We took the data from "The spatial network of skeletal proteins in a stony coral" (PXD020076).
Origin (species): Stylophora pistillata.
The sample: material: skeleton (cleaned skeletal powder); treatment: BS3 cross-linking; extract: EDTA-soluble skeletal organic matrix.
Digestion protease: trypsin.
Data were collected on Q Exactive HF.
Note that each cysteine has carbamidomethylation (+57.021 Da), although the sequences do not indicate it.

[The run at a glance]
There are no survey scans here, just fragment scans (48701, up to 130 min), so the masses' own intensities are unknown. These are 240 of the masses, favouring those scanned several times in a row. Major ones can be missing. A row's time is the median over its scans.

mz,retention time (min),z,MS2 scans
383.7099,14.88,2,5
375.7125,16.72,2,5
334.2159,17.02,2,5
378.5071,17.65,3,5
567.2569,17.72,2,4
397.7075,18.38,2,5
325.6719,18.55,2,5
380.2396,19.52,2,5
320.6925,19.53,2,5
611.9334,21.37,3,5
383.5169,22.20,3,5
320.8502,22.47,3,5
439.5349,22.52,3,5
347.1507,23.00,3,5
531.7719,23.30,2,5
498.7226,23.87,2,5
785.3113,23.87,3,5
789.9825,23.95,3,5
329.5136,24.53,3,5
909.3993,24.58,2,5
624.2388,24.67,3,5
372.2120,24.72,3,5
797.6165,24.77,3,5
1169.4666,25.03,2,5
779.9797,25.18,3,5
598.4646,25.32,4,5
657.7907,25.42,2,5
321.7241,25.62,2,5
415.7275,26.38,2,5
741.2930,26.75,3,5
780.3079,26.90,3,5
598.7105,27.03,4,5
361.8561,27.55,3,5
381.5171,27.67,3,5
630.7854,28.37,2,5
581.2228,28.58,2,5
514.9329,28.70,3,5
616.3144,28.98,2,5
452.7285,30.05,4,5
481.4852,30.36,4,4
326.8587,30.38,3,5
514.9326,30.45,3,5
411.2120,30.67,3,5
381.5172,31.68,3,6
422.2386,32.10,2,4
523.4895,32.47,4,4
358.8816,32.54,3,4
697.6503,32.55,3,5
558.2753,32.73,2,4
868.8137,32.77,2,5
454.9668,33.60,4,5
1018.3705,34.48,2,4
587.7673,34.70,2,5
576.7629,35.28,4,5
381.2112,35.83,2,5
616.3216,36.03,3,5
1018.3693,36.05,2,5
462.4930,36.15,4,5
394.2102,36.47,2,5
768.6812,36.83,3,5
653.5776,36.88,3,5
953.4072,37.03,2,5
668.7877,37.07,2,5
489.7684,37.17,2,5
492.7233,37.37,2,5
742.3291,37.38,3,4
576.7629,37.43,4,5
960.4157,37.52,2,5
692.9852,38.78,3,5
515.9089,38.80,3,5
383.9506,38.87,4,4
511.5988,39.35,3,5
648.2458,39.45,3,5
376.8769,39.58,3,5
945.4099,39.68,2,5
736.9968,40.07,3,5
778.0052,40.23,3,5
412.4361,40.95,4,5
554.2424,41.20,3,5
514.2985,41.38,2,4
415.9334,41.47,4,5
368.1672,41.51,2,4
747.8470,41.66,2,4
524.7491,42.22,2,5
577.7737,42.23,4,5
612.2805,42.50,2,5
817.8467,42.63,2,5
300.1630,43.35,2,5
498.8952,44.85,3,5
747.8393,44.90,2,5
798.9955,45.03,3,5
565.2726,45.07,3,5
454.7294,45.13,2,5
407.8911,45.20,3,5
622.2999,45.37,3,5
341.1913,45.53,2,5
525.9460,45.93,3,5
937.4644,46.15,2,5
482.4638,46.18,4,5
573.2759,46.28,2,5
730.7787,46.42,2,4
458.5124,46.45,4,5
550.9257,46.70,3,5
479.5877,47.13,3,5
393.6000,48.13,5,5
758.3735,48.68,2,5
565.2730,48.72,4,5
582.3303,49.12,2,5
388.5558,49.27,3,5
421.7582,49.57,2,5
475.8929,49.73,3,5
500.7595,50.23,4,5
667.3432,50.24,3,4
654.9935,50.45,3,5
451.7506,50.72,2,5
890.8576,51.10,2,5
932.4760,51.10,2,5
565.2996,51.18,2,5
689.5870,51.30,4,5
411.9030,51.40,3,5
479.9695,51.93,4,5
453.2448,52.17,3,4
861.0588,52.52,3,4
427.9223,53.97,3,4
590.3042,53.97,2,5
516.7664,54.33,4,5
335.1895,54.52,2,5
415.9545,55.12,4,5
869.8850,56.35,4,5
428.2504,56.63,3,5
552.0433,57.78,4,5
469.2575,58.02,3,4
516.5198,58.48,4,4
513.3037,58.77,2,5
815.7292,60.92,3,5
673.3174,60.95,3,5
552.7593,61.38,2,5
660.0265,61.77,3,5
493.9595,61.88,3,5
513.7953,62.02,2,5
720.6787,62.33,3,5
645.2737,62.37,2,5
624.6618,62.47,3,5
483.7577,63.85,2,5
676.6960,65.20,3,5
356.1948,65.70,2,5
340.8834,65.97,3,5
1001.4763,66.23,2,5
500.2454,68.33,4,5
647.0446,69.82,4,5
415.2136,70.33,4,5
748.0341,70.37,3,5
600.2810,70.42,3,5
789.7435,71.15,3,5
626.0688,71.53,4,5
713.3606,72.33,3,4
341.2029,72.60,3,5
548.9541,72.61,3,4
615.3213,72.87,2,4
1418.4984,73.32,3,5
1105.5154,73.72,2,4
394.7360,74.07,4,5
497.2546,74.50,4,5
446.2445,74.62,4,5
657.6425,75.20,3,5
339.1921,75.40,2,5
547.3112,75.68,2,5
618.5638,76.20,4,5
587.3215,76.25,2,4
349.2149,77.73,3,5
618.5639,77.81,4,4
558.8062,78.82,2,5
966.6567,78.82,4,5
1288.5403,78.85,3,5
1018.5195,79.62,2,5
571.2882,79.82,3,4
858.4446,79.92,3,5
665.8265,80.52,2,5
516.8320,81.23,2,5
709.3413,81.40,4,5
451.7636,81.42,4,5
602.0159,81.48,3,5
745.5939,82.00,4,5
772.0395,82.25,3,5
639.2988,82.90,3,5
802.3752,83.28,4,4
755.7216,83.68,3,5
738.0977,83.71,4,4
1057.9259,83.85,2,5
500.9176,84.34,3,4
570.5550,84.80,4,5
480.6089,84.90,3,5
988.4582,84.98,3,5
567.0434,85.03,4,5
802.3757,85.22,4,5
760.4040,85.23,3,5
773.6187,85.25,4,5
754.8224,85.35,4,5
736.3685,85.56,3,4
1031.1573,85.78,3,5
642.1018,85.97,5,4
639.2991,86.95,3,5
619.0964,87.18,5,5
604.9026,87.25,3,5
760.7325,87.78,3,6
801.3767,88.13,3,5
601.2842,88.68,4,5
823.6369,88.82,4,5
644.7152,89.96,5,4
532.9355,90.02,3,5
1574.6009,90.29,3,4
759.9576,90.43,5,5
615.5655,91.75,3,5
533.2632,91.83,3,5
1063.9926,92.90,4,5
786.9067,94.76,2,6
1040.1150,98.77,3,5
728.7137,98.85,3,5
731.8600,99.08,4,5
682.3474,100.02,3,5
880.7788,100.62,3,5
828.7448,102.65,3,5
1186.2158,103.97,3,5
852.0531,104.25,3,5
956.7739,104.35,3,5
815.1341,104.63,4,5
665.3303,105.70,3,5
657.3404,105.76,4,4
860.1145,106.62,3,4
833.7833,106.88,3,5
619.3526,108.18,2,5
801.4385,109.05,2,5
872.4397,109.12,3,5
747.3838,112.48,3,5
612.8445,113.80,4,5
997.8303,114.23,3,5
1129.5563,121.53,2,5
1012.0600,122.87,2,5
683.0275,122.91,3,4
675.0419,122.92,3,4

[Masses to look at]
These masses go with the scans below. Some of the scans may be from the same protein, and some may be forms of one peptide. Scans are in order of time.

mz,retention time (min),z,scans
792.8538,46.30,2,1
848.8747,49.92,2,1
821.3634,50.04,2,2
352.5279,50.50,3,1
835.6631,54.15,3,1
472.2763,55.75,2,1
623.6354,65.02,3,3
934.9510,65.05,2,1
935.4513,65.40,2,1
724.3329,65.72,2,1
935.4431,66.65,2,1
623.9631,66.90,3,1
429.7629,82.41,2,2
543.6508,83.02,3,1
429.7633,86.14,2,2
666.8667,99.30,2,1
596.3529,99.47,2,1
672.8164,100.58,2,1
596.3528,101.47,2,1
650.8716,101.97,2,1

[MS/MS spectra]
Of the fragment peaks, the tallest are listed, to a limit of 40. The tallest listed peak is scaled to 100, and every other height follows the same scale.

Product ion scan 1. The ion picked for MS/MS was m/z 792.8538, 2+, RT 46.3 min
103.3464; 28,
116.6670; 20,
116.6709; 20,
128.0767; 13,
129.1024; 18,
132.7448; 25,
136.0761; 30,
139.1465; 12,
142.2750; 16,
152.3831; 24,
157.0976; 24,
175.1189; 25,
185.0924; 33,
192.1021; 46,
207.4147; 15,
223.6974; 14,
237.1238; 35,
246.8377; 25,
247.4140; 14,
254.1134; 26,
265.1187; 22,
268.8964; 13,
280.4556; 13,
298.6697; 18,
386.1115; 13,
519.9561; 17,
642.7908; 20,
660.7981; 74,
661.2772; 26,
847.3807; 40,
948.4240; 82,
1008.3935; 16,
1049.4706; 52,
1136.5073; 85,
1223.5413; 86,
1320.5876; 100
Peak identities:
  175.1189 y1
  661.2772 y4
  847.3807 y6
  948.4240 y7
  1049.4706 y8
  1136.5073 y9
  1223.5413 y10
  1320.5876 y11
  660.7981 y11(2+)
  265.1187 b2
  237.1238 a2
  157.0976 int PS-CO
  185.0924 int PS
  136.0761 immonium Y
Plausible peptides:
* YTPSSTTSVCYYR [very high, 99%]

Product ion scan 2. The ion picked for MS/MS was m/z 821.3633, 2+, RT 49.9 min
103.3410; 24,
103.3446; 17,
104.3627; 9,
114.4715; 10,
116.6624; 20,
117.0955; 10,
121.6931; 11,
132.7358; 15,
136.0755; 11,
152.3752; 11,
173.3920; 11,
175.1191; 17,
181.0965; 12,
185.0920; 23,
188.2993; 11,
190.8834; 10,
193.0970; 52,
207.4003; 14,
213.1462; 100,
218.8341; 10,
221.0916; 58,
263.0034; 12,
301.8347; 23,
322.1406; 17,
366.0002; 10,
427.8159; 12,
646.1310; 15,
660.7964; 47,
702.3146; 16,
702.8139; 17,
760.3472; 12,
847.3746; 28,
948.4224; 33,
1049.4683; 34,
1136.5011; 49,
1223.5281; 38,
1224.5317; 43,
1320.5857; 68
Compared with scan 1, the neutral mass is about 57.02 Da heavier. The peaks in common include that scan's y1, y6, y7, y8, y9, y10, y11 and y11(2+). Shifted by that mass: scan 1's b2 to 322.1406 (b3 here).
Peak identities:
  175.1191 y1
  760.3472 y5
  847.3746 y6
  948.4224 y7
  1049.4683 y8
  1136.5011 y9
  1223.5281 y10
  1320.5857 y11
  660.7964 y11(2+)
  221.0916 b2
  322.1406 b3
  702.3146 y12-H2O(2+)
  702.8139 y12-NH3(2+)
  193.0970 a2
  185.0920 int PS
  136.0755 immonium Y
  1224.5317 y10 13C
Plausible peptides:
* GYTPSSTTSVCYYR [very high, 99%]

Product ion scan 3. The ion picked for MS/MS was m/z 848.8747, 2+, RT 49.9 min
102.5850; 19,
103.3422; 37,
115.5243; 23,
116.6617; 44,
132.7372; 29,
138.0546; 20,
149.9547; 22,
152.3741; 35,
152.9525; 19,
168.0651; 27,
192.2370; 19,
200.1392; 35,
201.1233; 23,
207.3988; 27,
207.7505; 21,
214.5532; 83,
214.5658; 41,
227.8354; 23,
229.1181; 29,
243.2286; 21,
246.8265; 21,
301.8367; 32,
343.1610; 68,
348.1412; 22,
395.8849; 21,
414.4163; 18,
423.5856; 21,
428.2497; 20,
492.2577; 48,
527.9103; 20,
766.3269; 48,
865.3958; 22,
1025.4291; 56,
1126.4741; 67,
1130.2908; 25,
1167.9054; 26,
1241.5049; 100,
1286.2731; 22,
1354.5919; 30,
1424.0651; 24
Peak identities:
  492.2577 y4
  766.3269 y6
  865.3958 y7
  1025.4291 y8
  1126.4741 y9
  1241.5049 y10
  1354.5919 y11
  229.1181 b2
  343.1610 b3
  201.1233 a2
Plausible peptides:
* VENIDTCVCNPGYR [very high, 99%]

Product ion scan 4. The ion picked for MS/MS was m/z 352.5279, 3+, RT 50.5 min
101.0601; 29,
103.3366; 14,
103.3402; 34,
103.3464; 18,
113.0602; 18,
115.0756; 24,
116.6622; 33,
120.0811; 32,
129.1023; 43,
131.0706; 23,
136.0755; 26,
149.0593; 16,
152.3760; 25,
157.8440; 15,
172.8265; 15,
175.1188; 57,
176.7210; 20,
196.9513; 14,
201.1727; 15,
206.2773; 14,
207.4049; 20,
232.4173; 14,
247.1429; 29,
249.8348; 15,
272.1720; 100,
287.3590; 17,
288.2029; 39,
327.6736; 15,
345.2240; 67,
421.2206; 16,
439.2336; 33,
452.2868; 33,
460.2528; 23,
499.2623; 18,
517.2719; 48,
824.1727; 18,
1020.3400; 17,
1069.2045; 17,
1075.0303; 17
Peak identities:
  175.1188 y1
  288.2029 y2
  345.2240 y3
  460.2528 y4
  517.2719 y5
  439.2336 b3
  499.2623 y5-H2O
  421.2206 b3-H2O
  120.0811 immonium F
  136.0755 immonium Y
Plausible peptides:
* KFYVGDGIR at M+1 [very high, 99%]

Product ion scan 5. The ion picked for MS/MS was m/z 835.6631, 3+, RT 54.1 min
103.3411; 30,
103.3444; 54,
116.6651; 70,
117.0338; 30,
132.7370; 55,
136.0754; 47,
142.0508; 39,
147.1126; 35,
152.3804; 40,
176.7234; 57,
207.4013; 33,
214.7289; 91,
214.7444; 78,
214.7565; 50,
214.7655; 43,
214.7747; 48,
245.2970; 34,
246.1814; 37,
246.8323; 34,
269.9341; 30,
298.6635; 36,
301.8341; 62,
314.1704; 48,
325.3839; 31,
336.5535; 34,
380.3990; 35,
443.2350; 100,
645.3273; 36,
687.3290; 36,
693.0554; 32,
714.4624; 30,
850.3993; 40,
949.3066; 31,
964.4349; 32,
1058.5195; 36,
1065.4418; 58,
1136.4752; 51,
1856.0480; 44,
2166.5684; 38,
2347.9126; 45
Peak identities: no ion series assigned
Plausible peptides: no confident match

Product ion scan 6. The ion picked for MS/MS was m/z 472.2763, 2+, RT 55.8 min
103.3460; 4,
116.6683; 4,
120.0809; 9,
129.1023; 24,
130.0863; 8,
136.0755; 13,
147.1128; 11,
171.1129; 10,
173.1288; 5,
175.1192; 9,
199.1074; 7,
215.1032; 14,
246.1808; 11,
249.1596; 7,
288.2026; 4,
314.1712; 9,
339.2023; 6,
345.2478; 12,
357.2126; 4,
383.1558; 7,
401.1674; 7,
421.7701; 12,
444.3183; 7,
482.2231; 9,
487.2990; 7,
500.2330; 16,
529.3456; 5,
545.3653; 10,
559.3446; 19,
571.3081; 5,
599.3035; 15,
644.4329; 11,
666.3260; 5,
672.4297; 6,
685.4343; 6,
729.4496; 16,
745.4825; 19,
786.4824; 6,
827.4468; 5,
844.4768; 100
Peak identities:
  147.1128 y1
  246.1808 y2
  345.2478 y3
  444.3183 y4
  559.3446 y5
  672.4297 y6
  729.4496 y7
  844.4768 y8
  215.1032 b2
  500.2330 b5
  599.3035 b6
  129.1023 y1-H2O
  130.0863 y1-NH3
  827.4468 y8-NH3
  482.2231 b5-H2O
  571.3081 a6
  171.1129 int GI
  314.1712 int DVV
  401.1674 int N(deam)GID
Plausible peptides:
* VN(deam)GIDVVVK [very high, 99%]

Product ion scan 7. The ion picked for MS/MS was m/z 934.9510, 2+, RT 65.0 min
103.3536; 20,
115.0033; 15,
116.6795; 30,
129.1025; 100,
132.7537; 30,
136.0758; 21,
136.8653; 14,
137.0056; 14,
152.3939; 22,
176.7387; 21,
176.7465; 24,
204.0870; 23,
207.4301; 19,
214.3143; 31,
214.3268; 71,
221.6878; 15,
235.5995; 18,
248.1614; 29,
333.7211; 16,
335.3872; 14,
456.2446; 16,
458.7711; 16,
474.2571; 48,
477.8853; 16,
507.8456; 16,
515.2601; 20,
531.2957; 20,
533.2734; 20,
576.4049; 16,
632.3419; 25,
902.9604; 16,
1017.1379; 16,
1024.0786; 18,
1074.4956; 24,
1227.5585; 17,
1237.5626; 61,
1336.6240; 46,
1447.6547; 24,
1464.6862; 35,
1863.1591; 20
Peak identities:
  248.1614 y2
  474.2571 y4
  1074.4956 y9
  1237.5626 y10
  1336.6240 y11
  1464.6862 y12
  533.2734 b4
  632.3419 b5
  129.1025 y1-H2O
  456.2446 y4-H2O
  1447.6547 y12-NH3
  515.2601 b4-H2O
  136.0758 immonium Y
Plausible peptides:
* EFKQVYEDLENPETK [high, 90%]

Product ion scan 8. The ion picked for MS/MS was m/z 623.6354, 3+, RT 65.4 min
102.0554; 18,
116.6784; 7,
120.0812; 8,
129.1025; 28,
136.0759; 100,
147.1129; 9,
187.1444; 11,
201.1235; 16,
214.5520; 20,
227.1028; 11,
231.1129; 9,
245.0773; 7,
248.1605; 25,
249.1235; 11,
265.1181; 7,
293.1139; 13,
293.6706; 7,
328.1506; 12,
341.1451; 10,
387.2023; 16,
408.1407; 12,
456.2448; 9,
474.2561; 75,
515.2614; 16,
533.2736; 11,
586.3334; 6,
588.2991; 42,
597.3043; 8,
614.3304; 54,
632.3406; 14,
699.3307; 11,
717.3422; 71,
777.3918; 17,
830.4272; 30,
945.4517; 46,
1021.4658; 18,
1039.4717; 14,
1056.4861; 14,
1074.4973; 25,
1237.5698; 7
Same neutral mass as scan 7, in a different charge state and at about the same time. Recurring here: that scan's b4, b5, y2, y4, y9 and y10.
Peak identities:
  147.1129 y1
  248.1605 y2
  474.2561 y4
  588.2991 y5
  717.3422 y6
  830.4272 y7
  945.4517 y8
  1074.4973 y9
  1237.5698 y10
  533.2736 b4
  632.3406 b5
  1039.4717 b8
  129.1025 y1-H2O
  456.2448 y4-H2O
  699.3307 y6-H2O
  1056.4861 y9-H2O
  387.2023 b3-H2O
  515.2614 b4-H2O
  614.3304 b5-H2O
  777.3918 b6-H2O
  1021.4658 b8-H2O
  102.0554 a1
  249.1235 a2
  227.1028 int PE
  245.0773 int ED
  265.1181 int YE-CO
  293.1139 int YE
  328.1506 int PET
  341.1451 int ENP
  408.1407 int YED
  120.0812 immonium F
  136.0759 immonium Y
Plausible peptides:
* EFKQVYEDLENPETK [very high, 99%]

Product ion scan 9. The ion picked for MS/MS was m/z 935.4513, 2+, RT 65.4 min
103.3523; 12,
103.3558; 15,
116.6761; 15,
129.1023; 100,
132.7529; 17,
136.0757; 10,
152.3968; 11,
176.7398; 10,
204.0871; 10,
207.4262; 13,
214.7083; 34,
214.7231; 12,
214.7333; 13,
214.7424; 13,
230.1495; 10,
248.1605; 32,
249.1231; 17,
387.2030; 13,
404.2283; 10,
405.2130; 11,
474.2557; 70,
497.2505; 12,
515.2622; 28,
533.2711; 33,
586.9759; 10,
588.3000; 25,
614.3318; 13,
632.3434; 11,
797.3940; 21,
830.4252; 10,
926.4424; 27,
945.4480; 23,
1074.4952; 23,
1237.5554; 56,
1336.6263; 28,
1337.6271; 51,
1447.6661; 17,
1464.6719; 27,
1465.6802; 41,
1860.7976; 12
Peak identities:
  248.1605 y2
  474.2557 y4
  588.3000 y5
  830.4252 y7
  945.4480 y8
  1074.4952 y9
  1237.5554 y10
  1336.6263 y11
  1464.6719 y12
  405.2130 b3
  533.2711 b4
  632.3434 b5
  129.1023 y1-H2O
  230.1495 y2-H2O
  1447.6661 y12-NH3
  387.2030 b3-H2O
  515.2622 b4-H2O
  614.3318 b5-H2O
  249.1231 a2
  926.4424 p-NH3(2+)
  404.2283 int FKQ
  136.0757 immonium Y
  1337.6271 y11 13C
  1465.6802 y12 13C
Plausible peptides:
* EFKQVYEDLENPETK at M+1 [very high, 99%]

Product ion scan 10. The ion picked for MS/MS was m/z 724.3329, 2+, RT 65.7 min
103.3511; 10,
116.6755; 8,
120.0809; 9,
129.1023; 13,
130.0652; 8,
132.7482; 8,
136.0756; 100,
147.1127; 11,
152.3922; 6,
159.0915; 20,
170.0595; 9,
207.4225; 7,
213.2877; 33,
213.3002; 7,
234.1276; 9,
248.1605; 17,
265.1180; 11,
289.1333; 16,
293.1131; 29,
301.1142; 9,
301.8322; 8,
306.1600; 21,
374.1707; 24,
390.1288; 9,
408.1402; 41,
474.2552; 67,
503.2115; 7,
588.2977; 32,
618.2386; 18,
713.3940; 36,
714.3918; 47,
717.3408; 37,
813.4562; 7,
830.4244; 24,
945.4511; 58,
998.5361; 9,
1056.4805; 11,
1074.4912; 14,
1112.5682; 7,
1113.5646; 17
Against scan 8, the neutral mass is about 421.23 Da lighter. Recurring here: that scan's y1, y2, y4, y5, y6, y7, y8 and y9. Shifted by that mass: scan 8's b8 to 618.2386 (b5 here).
Peak identities:
  147.1127 y1
  248.1605 y2
  474.2552 y4
  588.2977 y5
  717.3408 y6
  830.4244 y7
  945.4511 y8
  1074.4912 y9
  374.1707 b3
  503.2115 b4
  618.2386 b5
  129.1023 y1-H2O
  1056.4805 y9-H2O
  265.1180 int YE-CO
  293.1131 int YE
  390.1288 int YED-H2O
  408.1402 int YED
  136.0756 immonium Y
Plausible peptides:
* (pyro)-QVYEDLENPETK [very high, 99%]

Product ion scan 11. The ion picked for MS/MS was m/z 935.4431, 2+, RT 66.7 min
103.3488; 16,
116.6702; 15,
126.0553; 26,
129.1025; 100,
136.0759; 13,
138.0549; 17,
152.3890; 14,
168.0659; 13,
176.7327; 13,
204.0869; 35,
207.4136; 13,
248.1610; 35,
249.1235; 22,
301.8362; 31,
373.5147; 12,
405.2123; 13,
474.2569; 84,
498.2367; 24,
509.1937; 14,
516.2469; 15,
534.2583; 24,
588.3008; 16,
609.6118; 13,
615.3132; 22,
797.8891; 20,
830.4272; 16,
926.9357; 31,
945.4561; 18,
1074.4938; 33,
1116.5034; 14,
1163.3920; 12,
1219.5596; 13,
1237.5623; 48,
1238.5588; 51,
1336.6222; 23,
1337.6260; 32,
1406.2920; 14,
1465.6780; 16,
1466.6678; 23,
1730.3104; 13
Compared with scan 7, the neutral mass is about 0.98 Da heavier. Shared peaks include that scan's y2, y4, y9, y10 and y11. Moved by the same mass: that scan's b4 to 534.2583, y12 to 1465.6780.
Peak identities:
  248.1610 y2
  474.2569 y4
  588.3008 y5
  830.4272 y7
  945.4561 y8
  1074.4938 y9
  1237.5623 y10
  1336.6222 y11
  1465.6780 y12
  405.2123 b3
  534.2583 b4
  129.1025 y1-H2O
  1219.5596 y10-H2O
  516.2469 b4-H2O
  615.3132 b5-H2O
  249.1235 a2
  926.9357 p-NH3(2+)
  136.0759 immonium Y
  1238.5588 y10 13C
  1337.6260 y11 13C
Plausible peptides:
* EFKQ(deam)VYEDLENPETK [very high, 99%]

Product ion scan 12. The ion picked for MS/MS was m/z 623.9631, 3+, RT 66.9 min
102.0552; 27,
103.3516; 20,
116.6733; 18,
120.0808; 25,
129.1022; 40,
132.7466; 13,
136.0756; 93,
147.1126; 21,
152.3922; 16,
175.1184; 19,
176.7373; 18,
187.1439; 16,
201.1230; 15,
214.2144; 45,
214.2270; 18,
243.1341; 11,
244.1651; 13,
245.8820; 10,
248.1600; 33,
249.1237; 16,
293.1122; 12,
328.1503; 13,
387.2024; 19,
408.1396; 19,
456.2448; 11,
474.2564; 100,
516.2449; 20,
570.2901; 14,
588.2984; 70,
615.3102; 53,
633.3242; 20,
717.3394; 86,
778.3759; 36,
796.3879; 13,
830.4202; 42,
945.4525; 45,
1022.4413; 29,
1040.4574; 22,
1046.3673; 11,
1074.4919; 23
Same neutral mass as scan 11, at another charge and at about the same time. The peaks in common include that scan's y2, y4, y5, y7, y8 and y9.
Peak identities:
  147.1126 y1
  248.1600 y2
  474.2564 y4
  588.2984 y5
  717.3394 y6
  830.4202 y7
  945.4525 y8
  1074.4919 y9
  633.3242 b5
  796.3879 b6
  1040.4574 b8
  129.1022 y1-H2O
  456.2448 y4-H2O
  570.2901 y5-H2O
  387.2024 b3-H2O
  516.2449 b4-H2O
  615.3102 b5-H2O
  778.3759 b6-H2O
  1022.4413 b8-H2O
  102.0552 a1
  249.1237 a2
  243.1341 int LE
  293.1122 int YE
  328.1503 int PET
  408.1396 int YED
  120.0808 immonium F
  136.0756 immonium Y
Plausible peptides:
* EFKQ(deam)VYEDLENPETK [very high, 98%]

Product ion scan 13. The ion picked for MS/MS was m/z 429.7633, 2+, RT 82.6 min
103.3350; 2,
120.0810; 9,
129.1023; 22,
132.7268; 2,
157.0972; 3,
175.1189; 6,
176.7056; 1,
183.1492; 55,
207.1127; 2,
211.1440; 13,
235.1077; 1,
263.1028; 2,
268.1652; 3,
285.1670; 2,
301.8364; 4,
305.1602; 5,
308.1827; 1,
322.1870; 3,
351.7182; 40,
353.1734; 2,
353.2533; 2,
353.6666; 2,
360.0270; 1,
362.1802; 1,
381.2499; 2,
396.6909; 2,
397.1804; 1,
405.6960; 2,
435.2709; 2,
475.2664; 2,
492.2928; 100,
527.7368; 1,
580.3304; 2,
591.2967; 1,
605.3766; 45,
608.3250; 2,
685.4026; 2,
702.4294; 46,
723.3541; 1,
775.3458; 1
Peak identities:
  175.1189 y1
  322.1870 y2
  435.2709 y3
  492.2928 y4
  605.3766 y5
  702.4294 y6
  351.7182 y6(2+)
  157.0972 b2
  305.1602 y2-NH3
  475.2664 y4-NH3
  685.4026 y6-NH3
  129.1023 a2
  183.1492 int PI-CO
  211.1440 int PI
  268.1652 int PIG
  381.2499 int PIGI
  120.0810 immonium F
Plausible peptides:
* GVPIGIFR [very high, 99%]

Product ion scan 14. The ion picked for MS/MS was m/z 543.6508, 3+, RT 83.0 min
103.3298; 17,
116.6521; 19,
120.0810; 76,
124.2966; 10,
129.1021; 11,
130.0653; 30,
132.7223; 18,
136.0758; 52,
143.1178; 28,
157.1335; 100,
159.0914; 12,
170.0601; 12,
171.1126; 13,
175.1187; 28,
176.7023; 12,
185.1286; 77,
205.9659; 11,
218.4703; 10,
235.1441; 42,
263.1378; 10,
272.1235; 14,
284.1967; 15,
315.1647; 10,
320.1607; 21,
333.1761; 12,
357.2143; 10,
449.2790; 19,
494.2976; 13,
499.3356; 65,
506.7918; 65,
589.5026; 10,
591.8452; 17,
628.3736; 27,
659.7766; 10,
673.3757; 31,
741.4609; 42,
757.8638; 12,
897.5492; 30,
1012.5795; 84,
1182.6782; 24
Peak identities:
  175.1187 y1
  499.3356 y4
  628.3736 y5
  741.4609 y6
  897.5492 y8
  449.2790 y8(2+)
  1012.5795 y9
  506.7918 y9(2+)
  1182.6782 y11
  591.8452 y11(2+)
  673.3757 y12(2+)
  185.1286 b2
  284.1967 b3
  157.1335 a2
  143.1178 int GI-CO
  171.1126 int GI
  235.1441 int VY-CO
  263.1378 int VY
  272.1235 int N(deam)GV
  320.1607 int VYG
  136.0758 immonium Y
Plausible peptides:
* AIVYGIN(deam)GVLEPVKR [very high, 99%]

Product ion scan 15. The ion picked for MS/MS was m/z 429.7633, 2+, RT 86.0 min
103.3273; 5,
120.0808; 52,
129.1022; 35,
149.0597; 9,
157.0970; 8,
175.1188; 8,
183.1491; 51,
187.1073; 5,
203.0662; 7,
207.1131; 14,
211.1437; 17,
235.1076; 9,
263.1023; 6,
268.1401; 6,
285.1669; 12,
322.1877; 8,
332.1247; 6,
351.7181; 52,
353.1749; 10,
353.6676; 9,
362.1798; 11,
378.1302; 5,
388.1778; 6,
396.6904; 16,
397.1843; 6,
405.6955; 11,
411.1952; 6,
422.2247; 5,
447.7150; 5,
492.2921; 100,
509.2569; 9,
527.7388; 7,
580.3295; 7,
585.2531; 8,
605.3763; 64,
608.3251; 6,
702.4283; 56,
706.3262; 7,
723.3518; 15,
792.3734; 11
The same precursor as scan 13, but 3 min later. Recurring here: scan 13's b2, y1, y2, y4, y5, y6 and y6(2+).
Peak identities:
  175.1188 y1
  322.1877 y2
  492.2921 y4
  605.3763 y5
  702.4283 y6
  351.7181 y6(2+)
  157.0970 b2
  129.1022 a2
  183.1491 int PI-CO
  211.1437 int PI
  120.0808 immonium F
Plausible peptides:
* GVPIGIFR [very high, 98%]

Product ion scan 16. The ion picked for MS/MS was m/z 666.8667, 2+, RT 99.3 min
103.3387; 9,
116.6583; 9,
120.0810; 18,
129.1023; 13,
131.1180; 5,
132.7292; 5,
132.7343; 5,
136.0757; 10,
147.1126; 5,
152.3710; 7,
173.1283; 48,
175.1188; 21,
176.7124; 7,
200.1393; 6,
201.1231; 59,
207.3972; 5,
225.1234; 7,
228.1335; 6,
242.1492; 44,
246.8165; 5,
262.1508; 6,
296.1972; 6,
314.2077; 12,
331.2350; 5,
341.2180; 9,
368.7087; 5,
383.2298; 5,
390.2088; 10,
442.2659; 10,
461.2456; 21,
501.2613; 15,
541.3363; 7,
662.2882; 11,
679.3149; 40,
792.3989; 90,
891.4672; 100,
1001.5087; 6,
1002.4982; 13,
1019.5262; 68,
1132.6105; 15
Peak identities:
  175.1188 y1
  262.1508 y2
  390.2088 y3
  461.2456 y4
  679.3149 y5
  792.3989 y6
  891.4672 y7
  1019.5262 y8
  1132.6105 y9
  201.1231 b2
  314.2077 b3
  442.2659 b4
  541.3363 b5
  662.2882 y5-NH3
  1001.5087 y8-H2O
  1002.4982 y8-NH3
  501.2613 y8-H2O(2+)
  296.1972 b3-H2O
  173.1283 a2
  200.1393 int QV-CO
  228.1335 int QV
  242.1492 int LQ
  341.2180 int LQV
Plausible peptides:
* SLLQVLW(diox)AQSR [high, 90%]

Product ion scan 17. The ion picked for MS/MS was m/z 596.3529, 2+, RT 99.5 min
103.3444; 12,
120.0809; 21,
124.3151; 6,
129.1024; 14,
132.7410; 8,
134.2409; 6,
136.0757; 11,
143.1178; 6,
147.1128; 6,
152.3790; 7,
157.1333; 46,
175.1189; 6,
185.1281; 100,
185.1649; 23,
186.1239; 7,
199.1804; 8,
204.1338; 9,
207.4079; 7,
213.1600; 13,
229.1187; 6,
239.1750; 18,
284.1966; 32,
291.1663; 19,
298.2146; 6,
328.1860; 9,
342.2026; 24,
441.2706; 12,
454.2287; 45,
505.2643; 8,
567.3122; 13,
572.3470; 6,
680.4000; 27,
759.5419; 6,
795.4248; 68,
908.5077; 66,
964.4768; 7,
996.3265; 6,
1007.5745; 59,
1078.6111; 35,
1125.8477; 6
Peak identities:
  147.1128 y1
  204.1338 y2
  291.1663 y3
  454.2287 y4
  567.3122 y5
  680.4000 y6
  795.4248 y7
  908.5077 y8
  1007.5745 y9
  1078.6111 y10
  185.1281 b2
  284.1966 b3
  129.1024 y1-H2O
  186.1239 y2-H2O
  157.1333 a2
  185.1649 int VL-CO
  213.1600 int VL
  229.1187 int LD
  328.1860 int VLD
  342.2026 int LDL
  441.2706 int VLDL
  505.2643 int DLIY
  136.0757 immonium Y
Plausible peptides:
* IAVLDLIYSGK [very high, 99%]

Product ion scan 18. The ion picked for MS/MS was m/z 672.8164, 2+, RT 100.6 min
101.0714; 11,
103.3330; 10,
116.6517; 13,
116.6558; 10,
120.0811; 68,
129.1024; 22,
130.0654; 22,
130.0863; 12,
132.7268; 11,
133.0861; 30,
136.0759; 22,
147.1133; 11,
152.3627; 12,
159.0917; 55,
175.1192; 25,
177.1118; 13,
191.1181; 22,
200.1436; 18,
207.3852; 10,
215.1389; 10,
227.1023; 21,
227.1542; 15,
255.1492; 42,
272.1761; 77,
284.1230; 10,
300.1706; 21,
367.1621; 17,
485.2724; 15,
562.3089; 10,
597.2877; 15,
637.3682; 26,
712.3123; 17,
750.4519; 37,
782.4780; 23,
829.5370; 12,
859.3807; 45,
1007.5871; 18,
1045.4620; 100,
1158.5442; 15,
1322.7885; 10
Peak identities:
  147.1133 y1
  597.2877 y5
  712.3123 y6
  859.3807 y7
  1045.4620 y8
  1158.5442 y9
  300.1706 b2
  129.1024 y1-H2O
  130.0863 y1-NH3
  272.1761 a2
  120.0811 immonium F
  136.0759 immonium Y
  159.0917 immonium W
Plausible peptides:
* WLWFDEASYK [very high, 99%]

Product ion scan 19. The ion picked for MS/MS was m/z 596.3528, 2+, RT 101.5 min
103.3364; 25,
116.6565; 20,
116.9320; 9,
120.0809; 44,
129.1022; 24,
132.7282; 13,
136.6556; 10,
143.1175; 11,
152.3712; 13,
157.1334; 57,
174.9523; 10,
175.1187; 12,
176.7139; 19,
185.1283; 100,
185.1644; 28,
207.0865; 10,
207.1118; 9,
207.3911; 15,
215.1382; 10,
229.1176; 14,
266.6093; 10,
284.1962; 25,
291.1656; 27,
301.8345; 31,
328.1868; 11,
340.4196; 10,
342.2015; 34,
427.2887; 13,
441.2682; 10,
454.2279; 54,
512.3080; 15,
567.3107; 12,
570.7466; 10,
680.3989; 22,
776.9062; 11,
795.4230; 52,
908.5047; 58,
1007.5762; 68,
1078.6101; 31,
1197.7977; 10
The same precursor as scan 17, but 2 min later. The peaks in common include scan 17's y3, y4, y5, y6, y7, y8, y9 and y10.
Peak identities:
  291.1656 y3
  454.2279 y4
  567.3107 y5
  680.3989 y6
  795.4230 y7
  908.5047 y8
  1007.5762 y9
  1078.6101 y10
  185.1283 b2
  284.1962 b3
  512.3080 b5
  129.1022 y1-H2O
  157.1334 a2
  229.1176 int LD
  328.1868 int VLD
  342.2015 int LDL
  441.2682 int VLDL
Plausible peptides:
* IAVLDLIYSGK [very high, 99%]

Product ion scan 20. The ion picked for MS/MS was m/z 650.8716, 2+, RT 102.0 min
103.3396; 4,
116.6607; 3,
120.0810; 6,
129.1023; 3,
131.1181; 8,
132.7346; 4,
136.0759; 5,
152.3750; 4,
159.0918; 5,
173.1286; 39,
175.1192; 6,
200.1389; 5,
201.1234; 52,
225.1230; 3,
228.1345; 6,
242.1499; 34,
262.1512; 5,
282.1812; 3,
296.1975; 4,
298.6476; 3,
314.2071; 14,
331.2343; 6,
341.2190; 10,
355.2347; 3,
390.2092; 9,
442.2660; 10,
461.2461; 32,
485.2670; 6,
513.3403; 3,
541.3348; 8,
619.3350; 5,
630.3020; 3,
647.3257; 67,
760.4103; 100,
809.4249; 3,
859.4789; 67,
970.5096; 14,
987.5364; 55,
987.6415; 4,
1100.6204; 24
Against scan 16, the neutral mass is about 31.99 Da lighter. Shared peaks include scan 16's b2, b3, b4, b5, y1, y2, y3 and y4. Shifted by that mass: that scan's y5 to 647.3257, y6 to 760.4103, y7 to 859.4789, y8 to 987.5364, y9 to 1100.6204.
Peak identities:
  175.1192 y1
  262.1512 y2
  390.2092 y3
  461.2461 y4
  647.3257 y5
  760.4103 y6
  859.4789 y7
  987.5364 y8
  1100.6204 y9
  201.1234 b2
  314.2071 b3
  442.2660 b4
  541.3348 b5
  630.3020 y5-NH3
  970.5096 y8-NH3
  485.2670 y8-H2O(2+)
  296.1975 b3-H2O
  173.1286 a2
  513.3403 a5
  200.1389 int QV-CO
  228.1345 int QV
  242.1499 int LQ
  341.2190 int LQV
  355.2347 int LLQ
  159.0918 immonium W
Plausible peptides:
* SLLQVLWAQSR [very high, 99%]

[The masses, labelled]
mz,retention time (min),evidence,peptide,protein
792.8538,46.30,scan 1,YTPSSTTSVCYYR,STAB2
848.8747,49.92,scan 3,VENIDTCVCNPGYR,STAB2
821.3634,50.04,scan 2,GYTPSSTTSVCYYR,STAB2
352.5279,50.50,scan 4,KFYVGDGIR at M+1,STAB2
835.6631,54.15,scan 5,unknown,-
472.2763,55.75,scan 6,VN(deam)GIDVVVK,STAB2
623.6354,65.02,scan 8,EFKQVYEDLENPETK,Hmcn2
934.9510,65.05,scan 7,EFKQVYEDLENPETK,Hmcn2
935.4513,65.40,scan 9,EFKQVYEDLENPETK at M+1,Hmcn2
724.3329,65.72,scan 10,(pyro)-QVYEDLENPETK,Hmcn2
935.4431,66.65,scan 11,EFKQ(deam)VYEDLENPETK,Hmcn2
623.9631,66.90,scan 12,EFKQ(deam)VYEDLENPETK,Hmcn2
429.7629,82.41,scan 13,GVPIGIFR,STAB2
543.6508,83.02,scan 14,AIVYGIN(deam)GVLEPVKR,STAB2
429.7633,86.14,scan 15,GVPIGIFR,STAB2
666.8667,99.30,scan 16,SLLQVLW(diox)AQSR,STAB2
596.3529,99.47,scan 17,IAVLDLIYSGK,STAB2
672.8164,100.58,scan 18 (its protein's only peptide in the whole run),WLWFDEASYK,DAG1 (rests on one peptide)
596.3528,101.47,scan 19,IAVLDLIYSGK,STAB2
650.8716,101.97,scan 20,SLLQVLWAQSR,STAB2

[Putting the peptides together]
- Scans 1, 2, 3, 4, 6, 13, 14, 15, 16, 17, 19 and 20: 9 peptides of Stabilin-2 (STAB2, A0A2B4S9A7). These scans cover residues 109-122, 350-360, 428-438, 524-537, 542-549, 1089-1097, 1104-1118 and 1327-1335 of its 2216 residues.
- Scans 7, 8, 9, 10, 11 and 12: 2 peptides of Hemicentin-2 (Hmcn2, A0A2B4REK5). These scans cover residues 1124-1138 of its 1469 residues.